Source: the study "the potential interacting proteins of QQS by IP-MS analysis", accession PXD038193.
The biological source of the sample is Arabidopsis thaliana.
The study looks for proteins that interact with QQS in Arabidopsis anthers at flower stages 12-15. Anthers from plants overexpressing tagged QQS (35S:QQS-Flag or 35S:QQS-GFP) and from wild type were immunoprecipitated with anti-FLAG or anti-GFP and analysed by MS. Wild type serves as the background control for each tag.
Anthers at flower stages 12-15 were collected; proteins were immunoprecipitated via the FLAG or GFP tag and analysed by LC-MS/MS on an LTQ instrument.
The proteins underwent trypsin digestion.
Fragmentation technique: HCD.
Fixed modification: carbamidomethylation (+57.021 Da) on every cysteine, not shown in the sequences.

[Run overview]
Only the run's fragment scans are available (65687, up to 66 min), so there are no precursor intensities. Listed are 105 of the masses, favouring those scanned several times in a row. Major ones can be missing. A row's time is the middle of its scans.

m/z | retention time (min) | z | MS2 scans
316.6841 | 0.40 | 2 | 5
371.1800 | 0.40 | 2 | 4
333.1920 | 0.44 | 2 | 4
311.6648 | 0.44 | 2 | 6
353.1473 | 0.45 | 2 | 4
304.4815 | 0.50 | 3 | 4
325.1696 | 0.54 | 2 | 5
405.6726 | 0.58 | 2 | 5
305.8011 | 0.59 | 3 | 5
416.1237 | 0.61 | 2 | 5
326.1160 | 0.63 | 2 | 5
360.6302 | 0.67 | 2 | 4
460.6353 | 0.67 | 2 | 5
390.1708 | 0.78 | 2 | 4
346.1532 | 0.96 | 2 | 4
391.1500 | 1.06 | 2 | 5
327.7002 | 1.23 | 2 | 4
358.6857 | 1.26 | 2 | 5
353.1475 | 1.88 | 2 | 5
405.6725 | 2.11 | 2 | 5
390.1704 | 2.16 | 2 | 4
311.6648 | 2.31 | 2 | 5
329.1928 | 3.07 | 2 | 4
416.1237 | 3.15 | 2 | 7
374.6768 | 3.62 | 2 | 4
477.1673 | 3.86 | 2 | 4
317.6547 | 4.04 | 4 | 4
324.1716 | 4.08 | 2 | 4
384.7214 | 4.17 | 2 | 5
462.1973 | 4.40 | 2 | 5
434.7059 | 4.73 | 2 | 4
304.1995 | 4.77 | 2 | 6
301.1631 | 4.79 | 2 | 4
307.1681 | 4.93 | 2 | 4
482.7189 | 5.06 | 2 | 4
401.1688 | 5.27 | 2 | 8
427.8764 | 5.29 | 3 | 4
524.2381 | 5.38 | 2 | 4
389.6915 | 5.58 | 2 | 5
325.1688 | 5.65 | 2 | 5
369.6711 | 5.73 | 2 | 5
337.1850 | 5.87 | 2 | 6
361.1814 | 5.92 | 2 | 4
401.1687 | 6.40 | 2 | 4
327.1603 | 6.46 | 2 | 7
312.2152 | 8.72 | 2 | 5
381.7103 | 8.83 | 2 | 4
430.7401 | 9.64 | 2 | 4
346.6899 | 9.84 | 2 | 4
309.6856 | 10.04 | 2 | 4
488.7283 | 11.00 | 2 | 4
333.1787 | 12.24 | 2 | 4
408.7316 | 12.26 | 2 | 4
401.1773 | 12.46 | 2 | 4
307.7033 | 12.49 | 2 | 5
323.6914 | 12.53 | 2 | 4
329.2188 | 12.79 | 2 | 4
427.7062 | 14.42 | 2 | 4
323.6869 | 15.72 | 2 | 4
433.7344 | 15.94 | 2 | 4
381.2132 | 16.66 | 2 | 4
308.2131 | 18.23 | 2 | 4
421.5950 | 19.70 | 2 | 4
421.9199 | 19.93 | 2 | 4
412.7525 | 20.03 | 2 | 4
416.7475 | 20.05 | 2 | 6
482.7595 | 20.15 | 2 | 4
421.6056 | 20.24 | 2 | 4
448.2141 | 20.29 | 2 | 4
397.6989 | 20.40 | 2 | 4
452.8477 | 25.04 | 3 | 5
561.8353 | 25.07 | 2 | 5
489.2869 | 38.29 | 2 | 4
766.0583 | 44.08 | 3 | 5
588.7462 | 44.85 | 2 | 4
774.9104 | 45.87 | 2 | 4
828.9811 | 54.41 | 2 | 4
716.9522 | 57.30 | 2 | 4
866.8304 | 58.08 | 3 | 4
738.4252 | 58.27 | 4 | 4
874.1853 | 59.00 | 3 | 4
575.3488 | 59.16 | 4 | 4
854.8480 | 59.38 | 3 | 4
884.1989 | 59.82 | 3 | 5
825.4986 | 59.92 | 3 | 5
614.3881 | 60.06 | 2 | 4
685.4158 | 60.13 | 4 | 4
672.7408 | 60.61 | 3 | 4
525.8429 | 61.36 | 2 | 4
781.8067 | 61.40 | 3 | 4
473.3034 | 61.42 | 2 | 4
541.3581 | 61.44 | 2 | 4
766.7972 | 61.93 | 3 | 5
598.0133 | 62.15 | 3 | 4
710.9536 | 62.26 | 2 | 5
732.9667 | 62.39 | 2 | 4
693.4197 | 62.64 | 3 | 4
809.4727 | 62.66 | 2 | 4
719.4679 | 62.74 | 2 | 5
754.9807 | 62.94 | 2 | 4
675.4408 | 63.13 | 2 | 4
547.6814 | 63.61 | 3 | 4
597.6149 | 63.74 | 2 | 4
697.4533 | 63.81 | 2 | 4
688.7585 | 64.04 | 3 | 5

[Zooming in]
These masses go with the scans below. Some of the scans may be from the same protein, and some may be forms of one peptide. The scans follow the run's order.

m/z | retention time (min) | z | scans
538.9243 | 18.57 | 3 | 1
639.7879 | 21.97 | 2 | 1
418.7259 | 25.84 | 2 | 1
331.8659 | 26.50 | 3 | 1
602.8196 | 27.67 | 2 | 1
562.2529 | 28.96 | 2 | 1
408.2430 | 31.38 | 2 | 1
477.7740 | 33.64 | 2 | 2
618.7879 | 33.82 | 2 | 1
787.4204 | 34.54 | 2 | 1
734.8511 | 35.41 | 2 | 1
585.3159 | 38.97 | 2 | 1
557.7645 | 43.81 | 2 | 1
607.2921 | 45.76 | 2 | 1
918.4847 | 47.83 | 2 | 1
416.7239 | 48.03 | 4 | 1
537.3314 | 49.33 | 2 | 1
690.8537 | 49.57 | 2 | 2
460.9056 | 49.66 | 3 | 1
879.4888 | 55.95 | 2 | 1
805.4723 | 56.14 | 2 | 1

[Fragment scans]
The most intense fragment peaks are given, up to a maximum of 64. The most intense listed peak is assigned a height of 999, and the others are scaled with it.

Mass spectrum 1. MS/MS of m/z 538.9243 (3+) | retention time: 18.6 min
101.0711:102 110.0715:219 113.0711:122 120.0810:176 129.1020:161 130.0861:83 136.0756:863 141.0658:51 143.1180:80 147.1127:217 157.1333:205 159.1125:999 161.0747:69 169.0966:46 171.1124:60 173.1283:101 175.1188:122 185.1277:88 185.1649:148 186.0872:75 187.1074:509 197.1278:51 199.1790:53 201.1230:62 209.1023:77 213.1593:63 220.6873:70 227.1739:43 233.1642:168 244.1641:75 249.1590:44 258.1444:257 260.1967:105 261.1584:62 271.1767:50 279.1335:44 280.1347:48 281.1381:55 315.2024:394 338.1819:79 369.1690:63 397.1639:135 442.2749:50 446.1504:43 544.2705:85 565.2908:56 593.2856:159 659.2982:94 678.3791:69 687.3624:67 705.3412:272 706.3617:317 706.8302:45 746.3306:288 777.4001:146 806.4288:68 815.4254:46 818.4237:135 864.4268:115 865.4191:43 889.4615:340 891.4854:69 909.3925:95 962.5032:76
First choice: GMAHPVLYSDNDPAK, 0.99
Annotation:
  110.0715 Imm-H
  129.1020 y1-H2O
  130.0861 y1-NH3
  136.0756 Imm-Y
  147.1127 y1
  161.0747 a2
  201.1230 y2-NH3
  315.2024 y3
  369.1690 a4
  397.1639 b4
  544.2705 y5
  565.2908 a6
  593.2856 b6
  659.2982 y6
  705.3412 y13-NH3++
  746.3306 y7
  909.3925 y8

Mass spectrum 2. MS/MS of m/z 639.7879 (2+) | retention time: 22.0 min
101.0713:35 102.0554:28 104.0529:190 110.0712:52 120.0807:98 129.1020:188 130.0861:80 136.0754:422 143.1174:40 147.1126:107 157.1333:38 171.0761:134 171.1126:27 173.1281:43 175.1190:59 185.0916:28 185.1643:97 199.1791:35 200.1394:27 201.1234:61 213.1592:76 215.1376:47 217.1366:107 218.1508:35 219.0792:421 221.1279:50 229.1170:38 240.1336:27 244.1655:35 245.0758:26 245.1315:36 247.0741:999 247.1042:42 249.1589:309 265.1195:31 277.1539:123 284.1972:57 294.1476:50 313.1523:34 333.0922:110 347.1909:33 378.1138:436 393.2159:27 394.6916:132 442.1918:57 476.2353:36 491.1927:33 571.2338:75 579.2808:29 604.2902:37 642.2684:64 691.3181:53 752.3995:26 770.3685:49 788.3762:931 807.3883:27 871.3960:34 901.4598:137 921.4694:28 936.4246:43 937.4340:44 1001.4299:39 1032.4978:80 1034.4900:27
First choice: DMMLPSQEEAK, 0.99
Annotation:
  101.0713 Imm-Q
  102.0554 Imm-E
  104.0529 Imm-M
  129.1020 y1-H2O
  130.0861 y1-NH3
  147.1126 y1
  185.0916 int PS
  200.1394 y2-H2O
  201.1234 y2-NH3
  217.1366 int ML-CO
  218.1508 y2
  219.0792 a2
  245.1315 int ML
  247.0741 b2
  313.1523 int PSQ
  347.1909 y3
  378.1138 b3
  394.6916 y7++
  442.1918 int PSQE
  476.2353 y4
  491.1927 b4
  571.2338 int PSQEE
  604.2902 y5
  642.2684 int PSQEEA
  691.3181 y6
  770.3685 y7-H2O
  788.3762 y7
  901.4598 y8
  1032.4978 y9

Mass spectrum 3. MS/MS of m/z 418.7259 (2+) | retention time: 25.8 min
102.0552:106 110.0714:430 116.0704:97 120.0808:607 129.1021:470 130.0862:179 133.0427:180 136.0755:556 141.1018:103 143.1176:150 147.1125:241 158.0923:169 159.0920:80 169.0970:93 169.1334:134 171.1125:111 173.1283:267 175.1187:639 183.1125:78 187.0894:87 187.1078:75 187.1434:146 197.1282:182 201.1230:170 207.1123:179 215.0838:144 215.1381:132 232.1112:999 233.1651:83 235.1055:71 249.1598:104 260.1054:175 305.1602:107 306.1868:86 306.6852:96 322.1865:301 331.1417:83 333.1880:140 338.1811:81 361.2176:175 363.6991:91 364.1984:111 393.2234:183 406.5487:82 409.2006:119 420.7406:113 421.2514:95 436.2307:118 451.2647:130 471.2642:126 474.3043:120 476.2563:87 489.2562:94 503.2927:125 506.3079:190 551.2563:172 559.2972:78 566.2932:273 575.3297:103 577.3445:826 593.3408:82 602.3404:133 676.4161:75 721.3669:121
First choice: CVALAFR, 0.95
Annotation:
  120.0808 Imm-F
  133.0427 a1
  158.0923 y1-NH3
  175.1187 y1
  232.1112 a2
  260.1054 b2
  305.1602 y2-NH3
  322.1865 y2
  331.1417 b3
  393.2234 y3
  506.3079 y4
  577.3445 y5
  676.4161 y6

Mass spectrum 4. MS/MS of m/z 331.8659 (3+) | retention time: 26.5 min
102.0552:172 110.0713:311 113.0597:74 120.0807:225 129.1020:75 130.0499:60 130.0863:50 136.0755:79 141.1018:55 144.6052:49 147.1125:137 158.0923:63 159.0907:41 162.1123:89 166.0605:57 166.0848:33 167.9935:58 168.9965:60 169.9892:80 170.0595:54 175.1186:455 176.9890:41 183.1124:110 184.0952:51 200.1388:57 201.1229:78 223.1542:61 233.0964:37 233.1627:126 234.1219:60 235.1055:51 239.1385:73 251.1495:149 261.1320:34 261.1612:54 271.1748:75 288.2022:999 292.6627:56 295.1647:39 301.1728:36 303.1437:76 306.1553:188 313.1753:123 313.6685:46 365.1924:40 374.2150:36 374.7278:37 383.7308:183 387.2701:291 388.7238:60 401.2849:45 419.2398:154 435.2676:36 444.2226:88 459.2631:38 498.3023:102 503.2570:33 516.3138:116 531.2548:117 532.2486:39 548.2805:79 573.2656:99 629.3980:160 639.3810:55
First choice: NIHLEVLR, 0.99
Annotation:
  102.0552 Imm-E
  110.0713 Imm-H
  144.6052 y2++
  158.0923 y1-NH3
  175.1186 y1
  200.1388 a2
  223.1542 int IH-CO
  251.1495 int IH
  271.1748 y2-NH3
  288.2022 y2
  365.1924 b3
  374.7278 y6-H2O++
  383.7308 y6++
  387.2701 y3
  498.3023 y4-H2O
  516.3138 y4
  629.3980 y5

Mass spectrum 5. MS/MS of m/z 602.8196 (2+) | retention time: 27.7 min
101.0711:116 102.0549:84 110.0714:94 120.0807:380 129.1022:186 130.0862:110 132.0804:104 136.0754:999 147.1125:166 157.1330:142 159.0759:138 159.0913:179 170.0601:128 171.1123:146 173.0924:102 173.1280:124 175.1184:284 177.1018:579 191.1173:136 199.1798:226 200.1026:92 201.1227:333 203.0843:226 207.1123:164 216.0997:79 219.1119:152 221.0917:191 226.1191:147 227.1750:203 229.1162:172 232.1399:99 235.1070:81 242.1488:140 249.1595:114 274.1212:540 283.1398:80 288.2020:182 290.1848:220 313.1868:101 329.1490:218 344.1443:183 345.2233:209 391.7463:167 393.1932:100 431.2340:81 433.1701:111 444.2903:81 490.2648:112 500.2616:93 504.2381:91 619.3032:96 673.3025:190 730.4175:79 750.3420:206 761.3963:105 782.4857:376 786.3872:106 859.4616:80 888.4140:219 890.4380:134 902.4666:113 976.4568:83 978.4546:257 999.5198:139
First choice: YGSDPQLVLGR, 0.99
Annotation:
  101.0711 Imm-Q
  136.0754 Imm-Y
  175.1184 y1
  221.0917 b2
  232.1399 y2
  345.2233 y3
  391.7463 y7++
  444.2903 y4
  782.4857 y7
Looks chimeric with: VEDIMESVER [z=2] - b2 229.1162, b3 344.1443, y5 619.3032, y6 750.3420, y8 978.4546

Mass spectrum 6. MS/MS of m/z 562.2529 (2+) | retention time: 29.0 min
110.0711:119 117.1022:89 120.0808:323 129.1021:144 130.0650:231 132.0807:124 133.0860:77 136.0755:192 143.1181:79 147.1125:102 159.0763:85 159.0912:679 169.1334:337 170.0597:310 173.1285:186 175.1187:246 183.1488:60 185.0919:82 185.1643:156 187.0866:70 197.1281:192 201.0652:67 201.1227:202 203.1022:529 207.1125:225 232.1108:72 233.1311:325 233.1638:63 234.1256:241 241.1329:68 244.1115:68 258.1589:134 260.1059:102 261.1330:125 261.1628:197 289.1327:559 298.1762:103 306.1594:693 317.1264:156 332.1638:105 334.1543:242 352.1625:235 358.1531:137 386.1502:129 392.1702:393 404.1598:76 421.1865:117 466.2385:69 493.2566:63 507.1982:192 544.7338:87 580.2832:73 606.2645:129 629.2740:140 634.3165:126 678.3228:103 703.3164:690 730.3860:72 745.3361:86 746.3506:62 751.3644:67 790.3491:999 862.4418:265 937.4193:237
First choice: WFSPVDCGR, 0.99
Annotation:
  120.0808 Imm-F
  159.0912 Imm-W
  169.1334 int PV-CO
  175.1187 y1
  185.0919 int SP
  197.1281 int PV
  306.1594 a2
  334.1543 b2
  352.1625 y6++
  392.1702 y3
  421.1865 b3
  507.1982 y4
  606.2645 y5
  703.3164 y6
  790.3491 y7
  937.4193 y8

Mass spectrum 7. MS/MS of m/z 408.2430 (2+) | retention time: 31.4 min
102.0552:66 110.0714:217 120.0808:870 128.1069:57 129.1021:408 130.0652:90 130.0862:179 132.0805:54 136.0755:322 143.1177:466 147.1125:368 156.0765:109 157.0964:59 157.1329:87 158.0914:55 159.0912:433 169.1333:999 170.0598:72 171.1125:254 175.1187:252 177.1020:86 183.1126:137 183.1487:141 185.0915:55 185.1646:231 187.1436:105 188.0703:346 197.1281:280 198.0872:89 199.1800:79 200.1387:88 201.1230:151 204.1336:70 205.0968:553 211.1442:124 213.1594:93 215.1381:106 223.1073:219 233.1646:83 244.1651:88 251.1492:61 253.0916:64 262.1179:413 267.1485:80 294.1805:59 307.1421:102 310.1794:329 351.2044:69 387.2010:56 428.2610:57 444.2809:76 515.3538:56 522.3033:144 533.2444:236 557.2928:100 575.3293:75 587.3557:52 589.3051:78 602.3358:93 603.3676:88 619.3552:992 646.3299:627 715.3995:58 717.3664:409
First choice: PVPSLFR, 0.60
Annotation:
  120.0808 Imm-F
  158.0914 y1-NH3
  169.1333 a2
  175.1187 y1
  197.1281 b2
  294.1805 b3
  310.1794 y5++
  351.2044 y6-NH3++
  522.3033 y4
  619.3552 y5

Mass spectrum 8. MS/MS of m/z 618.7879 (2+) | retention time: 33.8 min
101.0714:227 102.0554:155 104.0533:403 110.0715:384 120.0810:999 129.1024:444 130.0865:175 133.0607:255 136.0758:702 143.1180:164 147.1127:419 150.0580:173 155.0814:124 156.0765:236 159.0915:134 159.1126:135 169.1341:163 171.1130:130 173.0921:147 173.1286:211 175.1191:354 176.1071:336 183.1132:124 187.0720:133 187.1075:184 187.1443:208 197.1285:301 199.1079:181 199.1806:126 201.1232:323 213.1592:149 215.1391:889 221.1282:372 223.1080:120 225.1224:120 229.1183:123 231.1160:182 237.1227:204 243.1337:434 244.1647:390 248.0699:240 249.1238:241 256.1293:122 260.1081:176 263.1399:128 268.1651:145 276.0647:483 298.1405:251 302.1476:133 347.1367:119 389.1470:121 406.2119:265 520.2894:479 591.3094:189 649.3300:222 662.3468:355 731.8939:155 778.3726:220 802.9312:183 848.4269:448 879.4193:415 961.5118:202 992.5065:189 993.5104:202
First choice: DCLWASESLR, 0.85
Annotation:
  102.0554 Imm-E
  159.0915 Imm-W
  175.1191 y1
  248.0699 a2
  276.0647 b2
  389.1470 b3
  591.3094 y5
  662.3468 y6
  848.4269 y7
  961.5118 y8

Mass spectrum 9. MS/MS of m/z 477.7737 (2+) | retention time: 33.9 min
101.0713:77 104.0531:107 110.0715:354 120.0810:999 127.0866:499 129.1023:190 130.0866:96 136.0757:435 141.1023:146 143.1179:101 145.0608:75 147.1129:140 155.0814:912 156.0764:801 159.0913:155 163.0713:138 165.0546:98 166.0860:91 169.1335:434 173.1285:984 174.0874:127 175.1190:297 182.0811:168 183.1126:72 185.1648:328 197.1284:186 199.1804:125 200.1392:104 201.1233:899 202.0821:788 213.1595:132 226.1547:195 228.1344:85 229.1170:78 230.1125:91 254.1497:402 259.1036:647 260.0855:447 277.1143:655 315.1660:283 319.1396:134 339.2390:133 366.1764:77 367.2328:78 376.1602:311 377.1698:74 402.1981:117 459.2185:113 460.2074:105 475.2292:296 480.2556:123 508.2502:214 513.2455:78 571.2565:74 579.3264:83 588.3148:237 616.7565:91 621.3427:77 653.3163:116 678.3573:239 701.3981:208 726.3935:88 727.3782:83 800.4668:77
First choice: GPVLLVGYH, 0.99
Annotation:
  110.0715 Imm-H
  127.0866 a2
  136.0757 Imm-Y
  155.0814 b2
  156.0764 y1
  226.1547 a3
  254.1497 b3
  319.1396 y2
  339.2390 a4
  367.2328 b4
  376.1602 y3
  475.2292 y4
  588.3148 y5
  701.3981 y6
  800.4668 y7

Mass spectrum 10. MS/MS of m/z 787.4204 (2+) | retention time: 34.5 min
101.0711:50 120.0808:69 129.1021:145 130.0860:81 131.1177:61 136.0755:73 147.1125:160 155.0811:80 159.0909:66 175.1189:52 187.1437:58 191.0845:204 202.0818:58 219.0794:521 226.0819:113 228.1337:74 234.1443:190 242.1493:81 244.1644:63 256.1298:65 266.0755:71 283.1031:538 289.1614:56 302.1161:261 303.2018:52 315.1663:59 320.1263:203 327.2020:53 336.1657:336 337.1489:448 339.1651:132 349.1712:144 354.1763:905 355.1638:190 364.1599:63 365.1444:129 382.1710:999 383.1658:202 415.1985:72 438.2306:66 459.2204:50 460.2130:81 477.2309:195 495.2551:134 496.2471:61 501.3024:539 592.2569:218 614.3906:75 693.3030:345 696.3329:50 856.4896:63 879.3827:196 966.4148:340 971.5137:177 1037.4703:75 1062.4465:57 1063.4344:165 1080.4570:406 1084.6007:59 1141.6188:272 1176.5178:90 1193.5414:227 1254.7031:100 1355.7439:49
First choice: M(+15.99)ATLGIDNQLPTGVK, 0.99
Annotation:
  101.0711 Imm-Q
  129.1021 y1-H2O
  130.0860 y1-NH3
  147.1125 y1
  155.0811 b2-CH4SO
  191.0845 a2
  219.0794 b2
  256.1298 b3-CH4SO
  302.1161 b3-H2O
  303.2018 y3
  320.1263 b3
  415.1985 b4-H2O
  501.3024 y5
  614.3906 y6
  856.4896 y8
  971.5137 y9
  1084.6007 y10
  1141.6188 y11
  1254.7031 y12
  1355.7439 y13

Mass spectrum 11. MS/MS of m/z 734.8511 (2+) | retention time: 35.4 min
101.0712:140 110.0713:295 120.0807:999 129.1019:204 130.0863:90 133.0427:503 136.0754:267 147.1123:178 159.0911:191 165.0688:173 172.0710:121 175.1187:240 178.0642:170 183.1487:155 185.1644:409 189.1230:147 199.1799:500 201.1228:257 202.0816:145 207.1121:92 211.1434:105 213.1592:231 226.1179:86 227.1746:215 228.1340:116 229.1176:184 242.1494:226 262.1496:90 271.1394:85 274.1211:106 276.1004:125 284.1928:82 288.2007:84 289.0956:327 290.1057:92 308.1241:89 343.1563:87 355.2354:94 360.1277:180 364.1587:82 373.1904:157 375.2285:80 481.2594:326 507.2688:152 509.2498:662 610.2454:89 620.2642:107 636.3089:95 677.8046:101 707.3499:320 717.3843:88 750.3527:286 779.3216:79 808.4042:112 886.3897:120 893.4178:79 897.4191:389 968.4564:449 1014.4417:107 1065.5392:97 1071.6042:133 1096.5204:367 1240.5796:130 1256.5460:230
First choice: VLCQAFNEFNAR, 0.99
Annotation:
  101.0712 Imm-Q
  120.0807 Imm-F
  133.0427 Imm-C(cam)
  175.1187 y1
  185.1644 a2
  213.1592 b2
  373.1904 b3
  507.2688 y4
  620.2642 y10-NH3++
  636.3089 y5
  750.3527 y6
  897.4191 y7
  968.4564 y8
  1096.5204 y9
  1256.5460 y10

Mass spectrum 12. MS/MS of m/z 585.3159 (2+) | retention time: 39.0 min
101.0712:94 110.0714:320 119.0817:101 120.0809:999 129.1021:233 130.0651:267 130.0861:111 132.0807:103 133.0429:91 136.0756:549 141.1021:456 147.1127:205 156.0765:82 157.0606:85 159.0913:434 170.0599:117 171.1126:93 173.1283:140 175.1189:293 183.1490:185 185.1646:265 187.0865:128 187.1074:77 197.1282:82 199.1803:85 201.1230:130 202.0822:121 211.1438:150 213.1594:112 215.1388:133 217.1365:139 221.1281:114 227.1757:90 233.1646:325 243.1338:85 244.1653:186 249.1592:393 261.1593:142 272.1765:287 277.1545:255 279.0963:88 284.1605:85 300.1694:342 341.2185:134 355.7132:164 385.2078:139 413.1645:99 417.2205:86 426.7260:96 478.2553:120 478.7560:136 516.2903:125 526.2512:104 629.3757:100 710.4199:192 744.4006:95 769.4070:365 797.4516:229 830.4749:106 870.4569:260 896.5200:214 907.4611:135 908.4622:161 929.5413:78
First choice: IWTPAEDLPK, 0.90
Annotation:
  129.1021 y1-H2O
  130.0861 y1-NH3
  147.1127 y1
  159.0913 Imm-W
  244.1653 y2
  272.1765 a2
  300.1694 b2
  385.2078 y7++
  413.1645 int PAED
  426.7260 y8-H2O++
  526.2512 int PAEDL
  769.4070 y7
  870.4569 y8

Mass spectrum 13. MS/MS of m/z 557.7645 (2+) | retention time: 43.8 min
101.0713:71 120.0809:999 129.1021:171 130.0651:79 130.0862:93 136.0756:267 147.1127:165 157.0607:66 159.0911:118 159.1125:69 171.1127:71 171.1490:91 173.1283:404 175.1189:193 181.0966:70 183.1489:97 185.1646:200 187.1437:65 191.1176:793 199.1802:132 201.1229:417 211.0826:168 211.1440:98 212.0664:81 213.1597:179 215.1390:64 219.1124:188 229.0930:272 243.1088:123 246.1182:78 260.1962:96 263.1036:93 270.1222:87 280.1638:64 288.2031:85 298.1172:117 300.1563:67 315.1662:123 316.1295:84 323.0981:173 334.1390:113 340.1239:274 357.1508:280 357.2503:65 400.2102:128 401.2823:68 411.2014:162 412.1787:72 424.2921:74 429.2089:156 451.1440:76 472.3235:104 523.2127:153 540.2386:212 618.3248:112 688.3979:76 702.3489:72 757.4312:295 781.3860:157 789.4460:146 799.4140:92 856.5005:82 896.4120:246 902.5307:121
First choice: AFDYGDWIK, 0.99
Annotation:
  120.0809 Imm-F
  129.1021 y1-H2O
  130.0862 y1-NH3
  136.0756 Imm-Y
  147.1127 y1
  159.0911 Imm-W
  191.1176 a2
  219.1124 b2
  260.1962 y2
  316.1295 b3-H2O
  334.1390 b3
  451.1440 int DYGD
  618.3248 y5
  781.3860 y6
  896.4120 y7
Looks chimeric with: VLITTDLLAR [z=2] - y1 175.1189, b2 213.1597, y4 472.3235, y6 688.3979, y7 789.4460, y8 902.5307

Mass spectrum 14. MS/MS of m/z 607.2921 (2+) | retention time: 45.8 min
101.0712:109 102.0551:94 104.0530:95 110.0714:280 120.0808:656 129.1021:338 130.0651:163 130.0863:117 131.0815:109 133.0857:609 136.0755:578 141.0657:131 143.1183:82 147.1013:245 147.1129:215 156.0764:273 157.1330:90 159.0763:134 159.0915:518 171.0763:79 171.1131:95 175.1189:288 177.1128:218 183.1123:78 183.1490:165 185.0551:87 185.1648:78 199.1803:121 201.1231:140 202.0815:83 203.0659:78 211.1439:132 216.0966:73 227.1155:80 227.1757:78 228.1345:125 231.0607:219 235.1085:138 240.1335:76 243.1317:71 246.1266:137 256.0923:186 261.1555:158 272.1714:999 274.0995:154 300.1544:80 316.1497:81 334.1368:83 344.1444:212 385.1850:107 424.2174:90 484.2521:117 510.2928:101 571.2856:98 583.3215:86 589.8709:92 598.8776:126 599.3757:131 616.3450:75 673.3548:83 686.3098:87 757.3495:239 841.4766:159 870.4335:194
First choice: DDILADFYNK, 0.99
Annotation:
  120.0808 Imm-F
  129.1021 y1-H2O
  130.0863 y1-NH3
  136.0755 Imm-Y
  147.1129 y1
  203.0659 a2
  231.0607 b2
  261.1555 y2
  300.1544 int LAD
  316.1497 a3
  334.1368 int ADF
  344.1444 b3
  424.2174 y3
  571.2856 y4
  686.3098 y5
  757.3495 y6
  870.4335 y7

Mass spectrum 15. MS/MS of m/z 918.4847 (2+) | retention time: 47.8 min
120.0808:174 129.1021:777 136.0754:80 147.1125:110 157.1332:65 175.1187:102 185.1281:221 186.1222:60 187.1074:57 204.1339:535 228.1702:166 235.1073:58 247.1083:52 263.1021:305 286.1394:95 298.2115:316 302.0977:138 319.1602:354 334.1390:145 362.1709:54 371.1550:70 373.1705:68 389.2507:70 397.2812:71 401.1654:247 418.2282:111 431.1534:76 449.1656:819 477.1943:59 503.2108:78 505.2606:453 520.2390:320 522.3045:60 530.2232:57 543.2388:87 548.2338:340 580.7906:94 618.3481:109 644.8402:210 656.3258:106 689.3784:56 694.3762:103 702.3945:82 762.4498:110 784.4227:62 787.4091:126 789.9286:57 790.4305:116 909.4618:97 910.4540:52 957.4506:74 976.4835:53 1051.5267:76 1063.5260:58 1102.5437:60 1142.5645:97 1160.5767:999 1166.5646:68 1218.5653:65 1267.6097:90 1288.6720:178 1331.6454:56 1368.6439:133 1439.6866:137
First choice: ALLVATTDCEPLYLTR, 0.99
Annotation:
  136.0754 Imm-Y
  157.1332 a2
  175.1187 y1
  185.1281 b2
  298.2115 b3
  389.2507 y3
  397.2812 b4
  762.4498 y6
  1051.5267 y8
  1166.5646 y9
  1267.6097 y10
  1368.6439 y11
  1439.6866 y12

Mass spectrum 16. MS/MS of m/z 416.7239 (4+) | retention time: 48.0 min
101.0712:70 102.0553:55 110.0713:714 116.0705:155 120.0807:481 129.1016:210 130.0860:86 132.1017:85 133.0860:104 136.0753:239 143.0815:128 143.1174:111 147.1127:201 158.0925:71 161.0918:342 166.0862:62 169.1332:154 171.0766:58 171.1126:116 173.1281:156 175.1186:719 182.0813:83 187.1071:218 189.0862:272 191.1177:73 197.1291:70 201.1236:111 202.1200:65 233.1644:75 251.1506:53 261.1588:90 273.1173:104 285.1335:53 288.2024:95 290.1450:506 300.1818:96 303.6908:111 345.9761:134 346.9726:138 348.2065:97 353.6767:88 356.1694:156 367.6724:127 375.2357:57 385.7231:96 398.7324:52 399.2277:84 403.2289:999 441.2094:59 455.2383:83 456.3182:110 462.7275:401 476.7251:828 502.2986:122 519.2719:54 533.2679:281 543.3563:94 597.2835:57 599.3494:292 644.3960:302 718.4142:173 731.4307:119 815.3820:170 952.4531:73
First choice: AFHVSCLHIPVLDR, 0.99
Annotation:
  110.0713 Imm-H
  120.0807 Imm-F
  158.0925 y1-NH3
  169.1332 int PV-CO
  175.1186 y1
  187.1071 int VS
  191.1177 a2
  197.1291 int PV
  202.1200 y3++
  251.1506 int LH
  273.1173 y2-NH3
  285.1335 int FH
  290.1450 y2
  300.1818 y5++
  348.2065 y6-NH3++
  356.1694 b3
  403.2289 y3
  455.2383 b4
  476.7251 b8++
  502.2986 y4
  533.2679 b9++
  599.3494 y5
  815.3820 b7
  952.4531 b8

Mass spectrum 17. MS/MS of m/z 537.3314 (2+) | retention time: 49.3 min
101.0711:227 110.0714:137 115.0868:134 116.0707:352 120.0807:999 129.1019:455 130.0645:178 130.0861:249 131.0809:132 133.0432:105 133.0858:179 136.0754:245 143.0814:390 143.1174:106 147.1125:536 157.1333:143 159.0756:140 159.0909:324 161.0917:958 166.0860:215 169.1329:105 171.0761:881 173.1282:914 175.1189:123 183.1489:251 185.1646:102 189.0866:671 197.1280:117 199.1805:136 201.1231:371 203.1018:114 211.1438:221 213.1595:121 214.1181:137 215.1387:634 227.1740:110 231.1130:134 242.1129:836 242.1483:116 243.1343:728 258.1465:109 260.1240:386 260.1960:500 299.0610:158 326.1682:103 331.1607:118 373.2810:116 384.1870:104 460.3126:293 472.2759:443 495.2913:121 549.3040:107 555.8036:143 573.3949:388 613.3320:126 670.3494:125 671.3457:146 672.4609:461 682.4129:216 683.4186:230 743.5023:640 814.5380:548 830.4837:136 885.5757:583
First choice: TSAAAVLSLIK, 0.99
Annotation:
  115.0868 int AA-CO
  129.1019 y1-H2O
  130.0861 y1-NH3
  131.0809 int SA-CO
  143.0814 int AA
  147.1125 y1
  159.0756 int SA
  161.0917 a2
  171.0761 b2-H2O
  173.1282 int LS-CO
  185.1646 int VL-CO
  189.0866 b2
  199.1805 int LI-CO
  201.1231 int LS
  213.1595 int VL
  214.1181 int AAA
  227.1740 int LI
  242.1129 b3-H2O
  242.1483 int AAV
  260.1240 b3
  260.1960 y2
  331.1607 b4
  373.2810 y3
  384.1870 b5-H2O
  460.3126 y4
  573.3949 y5
  672.4609 y6
  743.5023 y7
  814.5380 y8
  885.5757 y9

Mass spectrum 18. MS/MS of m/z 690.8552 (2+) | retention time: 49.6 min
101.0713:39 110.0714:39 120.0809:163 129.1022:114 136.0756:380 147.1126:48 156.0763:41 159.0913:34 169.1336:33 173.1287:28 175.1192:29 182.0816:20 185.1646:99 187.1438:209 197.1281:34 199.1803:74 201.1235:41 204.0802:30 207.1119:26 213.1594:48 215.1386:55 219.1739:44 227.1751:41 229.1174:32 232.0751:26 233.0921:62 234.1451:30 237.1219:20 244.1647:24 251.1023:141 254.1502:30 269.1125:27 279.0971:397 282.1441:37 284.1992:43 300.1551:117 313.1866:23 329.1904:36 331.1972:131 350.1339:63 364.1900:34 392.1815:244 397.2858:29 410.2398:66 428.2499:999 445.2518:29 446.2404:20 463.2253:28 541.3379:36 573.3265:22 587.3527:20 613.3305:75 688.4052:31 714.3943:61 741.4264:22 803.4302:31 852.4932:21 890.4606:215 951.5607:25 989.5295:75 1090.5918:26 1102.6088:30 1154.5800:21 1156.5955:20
First choice: YDLVSDFLPPSK, 0.99
Annotation:
  120.0809 Imm-F
  129.1022 y1-H2O
  136.0756 Imm-Y
  147.1126 y1
  185.1646 int LV-CO
  201.1235 int DL-CO
  213.1594 int LV
  229.1174 int DL
  234.1451 y2
  251.1023 a2
  279.0971 b2
  282.1441 int PPS
  313.1866 y3-H2O
  331.1972 y3
  350.1339 int SDF
  364.1900 a3
  392.1815 b3
  410.2398 y4-H2O
  428.2499 y4
  541.3379 y5
  688.4052 y6
  803.4302 y7
  890.4606 y8
  989.5295 y9
  1102.6088 y10

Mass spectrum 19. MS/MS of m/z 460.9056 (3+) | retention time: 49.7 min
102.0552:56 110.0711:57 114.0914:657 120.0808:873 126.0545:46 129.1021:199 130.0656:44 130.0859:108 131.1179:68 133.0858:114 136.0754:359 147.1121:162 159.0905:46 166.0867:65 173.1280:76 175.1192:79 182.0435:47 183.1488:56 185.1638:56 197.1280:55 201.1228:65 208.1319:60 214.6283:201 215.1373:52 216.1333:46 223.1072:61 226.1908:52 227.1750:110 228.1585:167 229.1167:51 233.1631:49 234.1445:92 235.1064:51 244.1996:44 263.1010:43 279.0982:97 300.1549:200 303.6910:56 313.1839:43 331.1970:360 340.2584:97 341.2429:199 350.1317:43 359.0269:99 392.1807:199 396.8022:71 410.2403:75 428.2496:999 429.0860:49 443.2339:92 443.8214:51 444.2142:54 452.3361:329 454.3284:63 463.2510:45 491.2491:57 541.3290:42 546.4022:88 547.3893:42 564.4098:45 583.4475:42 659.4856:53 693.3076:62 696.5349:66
The same neutral mass as scan 18, in a different charge state and at about the same time. The peaks in common include that scan's b2, b3, y1, y2, y3, y4 and y5.
First choice: YDLVSDFLPPSK, 0.99
Annotation:
  120.0808 Imm-F
  129.1021 y1-H2O
  130.0859 y1-NH3
  136.0754 Imm-Y
  147.1121 y1
  201.1228 int DL-CO
  214.6283 y4++
  216.1333 y2-H2O
  229.1167 int DL
  234.1445 y2
  235.1064 int DF-CO
  263.1010 int DF
  279.0982 b2
  313.1839 y3-H2O
  331.1970 y3
  350.1317 int SDF
  392.1807 b3
  410.2403 y4-H2O
  428.2496 y4
  463.2510 a4
  491.2491 b4
  541.3290 y5
  693.3076 b6

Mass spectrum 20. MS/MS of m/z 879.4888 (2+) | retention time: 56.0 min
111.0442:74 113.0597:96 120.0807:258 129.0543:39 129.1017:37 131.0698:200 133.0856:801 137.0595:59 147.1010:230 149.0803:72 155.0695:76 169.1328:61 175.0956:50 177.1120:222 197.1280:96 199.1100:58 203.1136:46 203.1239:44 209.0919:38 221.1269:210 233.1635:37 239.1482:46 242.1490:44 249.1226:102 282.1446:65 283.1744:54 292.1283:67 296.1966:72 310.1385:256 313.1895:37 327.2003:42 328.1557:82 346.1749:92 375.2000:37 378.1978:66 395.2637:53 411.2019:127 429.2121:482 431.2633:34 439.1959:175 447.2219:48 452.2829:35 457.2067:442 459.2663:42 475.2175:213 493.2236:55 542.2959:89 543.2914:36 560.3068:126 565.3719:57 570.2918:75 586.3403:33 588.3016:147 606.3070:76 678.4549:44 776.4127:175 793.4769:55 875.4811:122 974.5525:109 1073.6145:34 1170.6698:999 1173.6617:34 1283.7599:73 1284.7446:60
First choice: EPTFIPVVVGLLDSSGK, 0.99
Annotation:
  120.0807 Imm-F
  129.1017 y1-H2O
  169.1328 int PV-CO
  197.1280 int PV
  199.1100 a2
  209.0919 b2-H2O
  221.1269 int TF-CO
  249.1226 int TF
  296.1966 int PVV
  310.1385 b3-H2O
  346.1749 int PTF
  378.1978 y4
  395.2637 int PVVV
  447.2219 a4
  452.2829 int PVVVG
  457.2067 b4-H2O
  475.2175 b4
  493.2236 y5
  560.3068 a5
  565.3719 int PVVVGL
  570.2918 b5-H2O
  588.3016 b5
  606.3070 y6
  776.4127 y8
  875.4811 y9
  974.5525 y10
  1073.6145 y11
  1170.6698 y12
  1283.7599 y13

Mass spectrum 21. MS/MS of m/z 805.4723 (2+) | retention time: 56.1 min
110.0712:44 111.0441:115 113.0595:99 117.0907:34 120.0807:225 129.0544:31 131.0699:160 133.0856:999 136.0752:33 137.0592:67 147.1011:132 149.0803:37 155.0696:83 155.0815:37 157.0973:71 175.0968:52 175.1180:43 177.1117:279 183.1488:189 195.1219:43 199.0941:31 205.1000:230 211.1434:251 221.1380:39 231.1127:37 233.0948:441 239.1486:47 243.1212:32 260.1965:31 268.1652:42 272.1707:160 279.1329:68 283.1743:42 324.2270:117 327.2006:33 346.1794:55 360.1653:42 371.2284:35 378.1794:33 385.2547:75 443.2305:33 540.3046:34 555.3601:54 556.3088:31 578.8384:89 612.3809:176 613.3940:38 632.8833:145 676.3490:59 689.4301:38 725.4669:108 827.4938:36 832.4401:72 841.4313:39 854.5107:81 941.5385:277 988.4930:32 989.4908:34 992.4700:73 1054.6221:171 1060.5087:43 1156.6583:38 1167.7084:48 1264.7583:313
First choice: TMLPLLSELGGIIPR, 0.99
Annotation:
  175.1180 y1
  205.1000 a2
  233.0948 b2
  272.1707 y2
  324.2270 int LPL
  346.1794 b3
  385.2547 y3
  443.2305 b4
  540.3046 int PLLSE
  555.3601 y5
  556.3088 b5
  612.3809 y6
  632.8833 y12++
  689.4301 y13++
  725.4669 y7
  854.5107 y8
  941.5385 y9
  1054.6221 y10
  1167.7084 y11
  1264.7583 y12
Looks chimeric with: LPSESVVEFFTALCGVSAEELK [z=3] - b2 211.1434, y2 260.1965, y6 676.3490, y8 832.4401, b8 841.4313, b9 988.4930, y9 992.4700

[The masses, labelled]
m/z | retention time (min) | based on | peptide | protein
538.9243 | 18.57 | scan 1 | GMAHPVLYSDNDPAK | PES1
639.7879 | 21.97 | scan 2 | DMMLPSQEEAK | PES1
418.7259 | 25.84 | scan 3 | CVALAFR | ACA8 (or a close relative)
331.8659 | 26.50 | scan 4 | NIHLEVLR | ACA8
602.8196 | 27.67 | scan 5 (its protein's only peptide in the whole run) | YGSDPQLVLGR | VCR (rests on one peptide)
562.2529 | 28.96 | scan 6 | WFSPVDCGR | PES1
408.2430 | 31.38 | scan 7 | PVPSLFR (uncertain) | MPA1, if the peptide is right
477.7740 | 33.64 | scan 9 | GPVLLVGYH | PES1
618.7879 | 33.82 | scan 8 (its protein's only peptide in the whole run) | DCLWASESLR | HINT3 (rests on one peptide)
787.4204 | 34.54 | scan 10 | M(+15.99)ATLGIDNQLPTGVK | PES1
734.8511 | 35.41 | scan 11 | VLCQAFNEFNAR | ACA8
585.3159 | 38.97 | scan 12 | IWTPAEDLPK | MPA1
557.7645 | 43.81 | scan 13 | AFDYGDWIK | PES1
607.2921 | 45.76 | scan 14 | DDILADFYNK | MPA1
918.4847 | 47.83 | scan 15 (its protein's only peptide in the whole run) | ALLVATTDCEPLYLTR | LIG1 (rests on one peptide)
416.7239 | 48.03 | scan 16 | AFHVSCLHIPVLDR | PES1
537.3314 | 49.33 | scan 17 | TSAAAVLSLIK | F5D21.12
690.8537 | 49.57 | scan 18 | YDLVSDFLPPSK | PES1
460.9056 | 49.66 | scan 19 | YDLVSDFLPPSK | PES1
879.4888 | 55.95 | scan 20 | EPTFIPVVVGLLDSSGK | MPA1
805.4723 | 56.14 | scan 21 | TMLPLLSELGGIIPR | PES1

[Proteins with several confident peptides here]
- Scans 1, 2, 6, 9, 10, 13, 16, 18, 19 and 21: 9 peptides of Phytyl ester synthase 1, chloroplastic (PES1, Q9ZVN2). These scans cover residues 112-120, 151-164, 262-276, 287-301, 337-347, 392-403, 445-453 and 477-500 of its 704 residues.
- Scans 3, 4 and 11: 3 peptides of Calcium-transporting ATPase 8, plasma membrane-type (ACA8, Q9LF79). These scans cover residues 255-262, 643-649 and 965-976 of its 1074 residues. 1 of the peptides could also come from a close relative.
- Scans 12, 14 and 20: 3 peptides of Puromycin-sensitive aminopeptidase (MPA1, Q8H0S9). These scans cover residues 217-226, 483-499 and 742-751 of its 883 residues. Scan 7 may belong here too.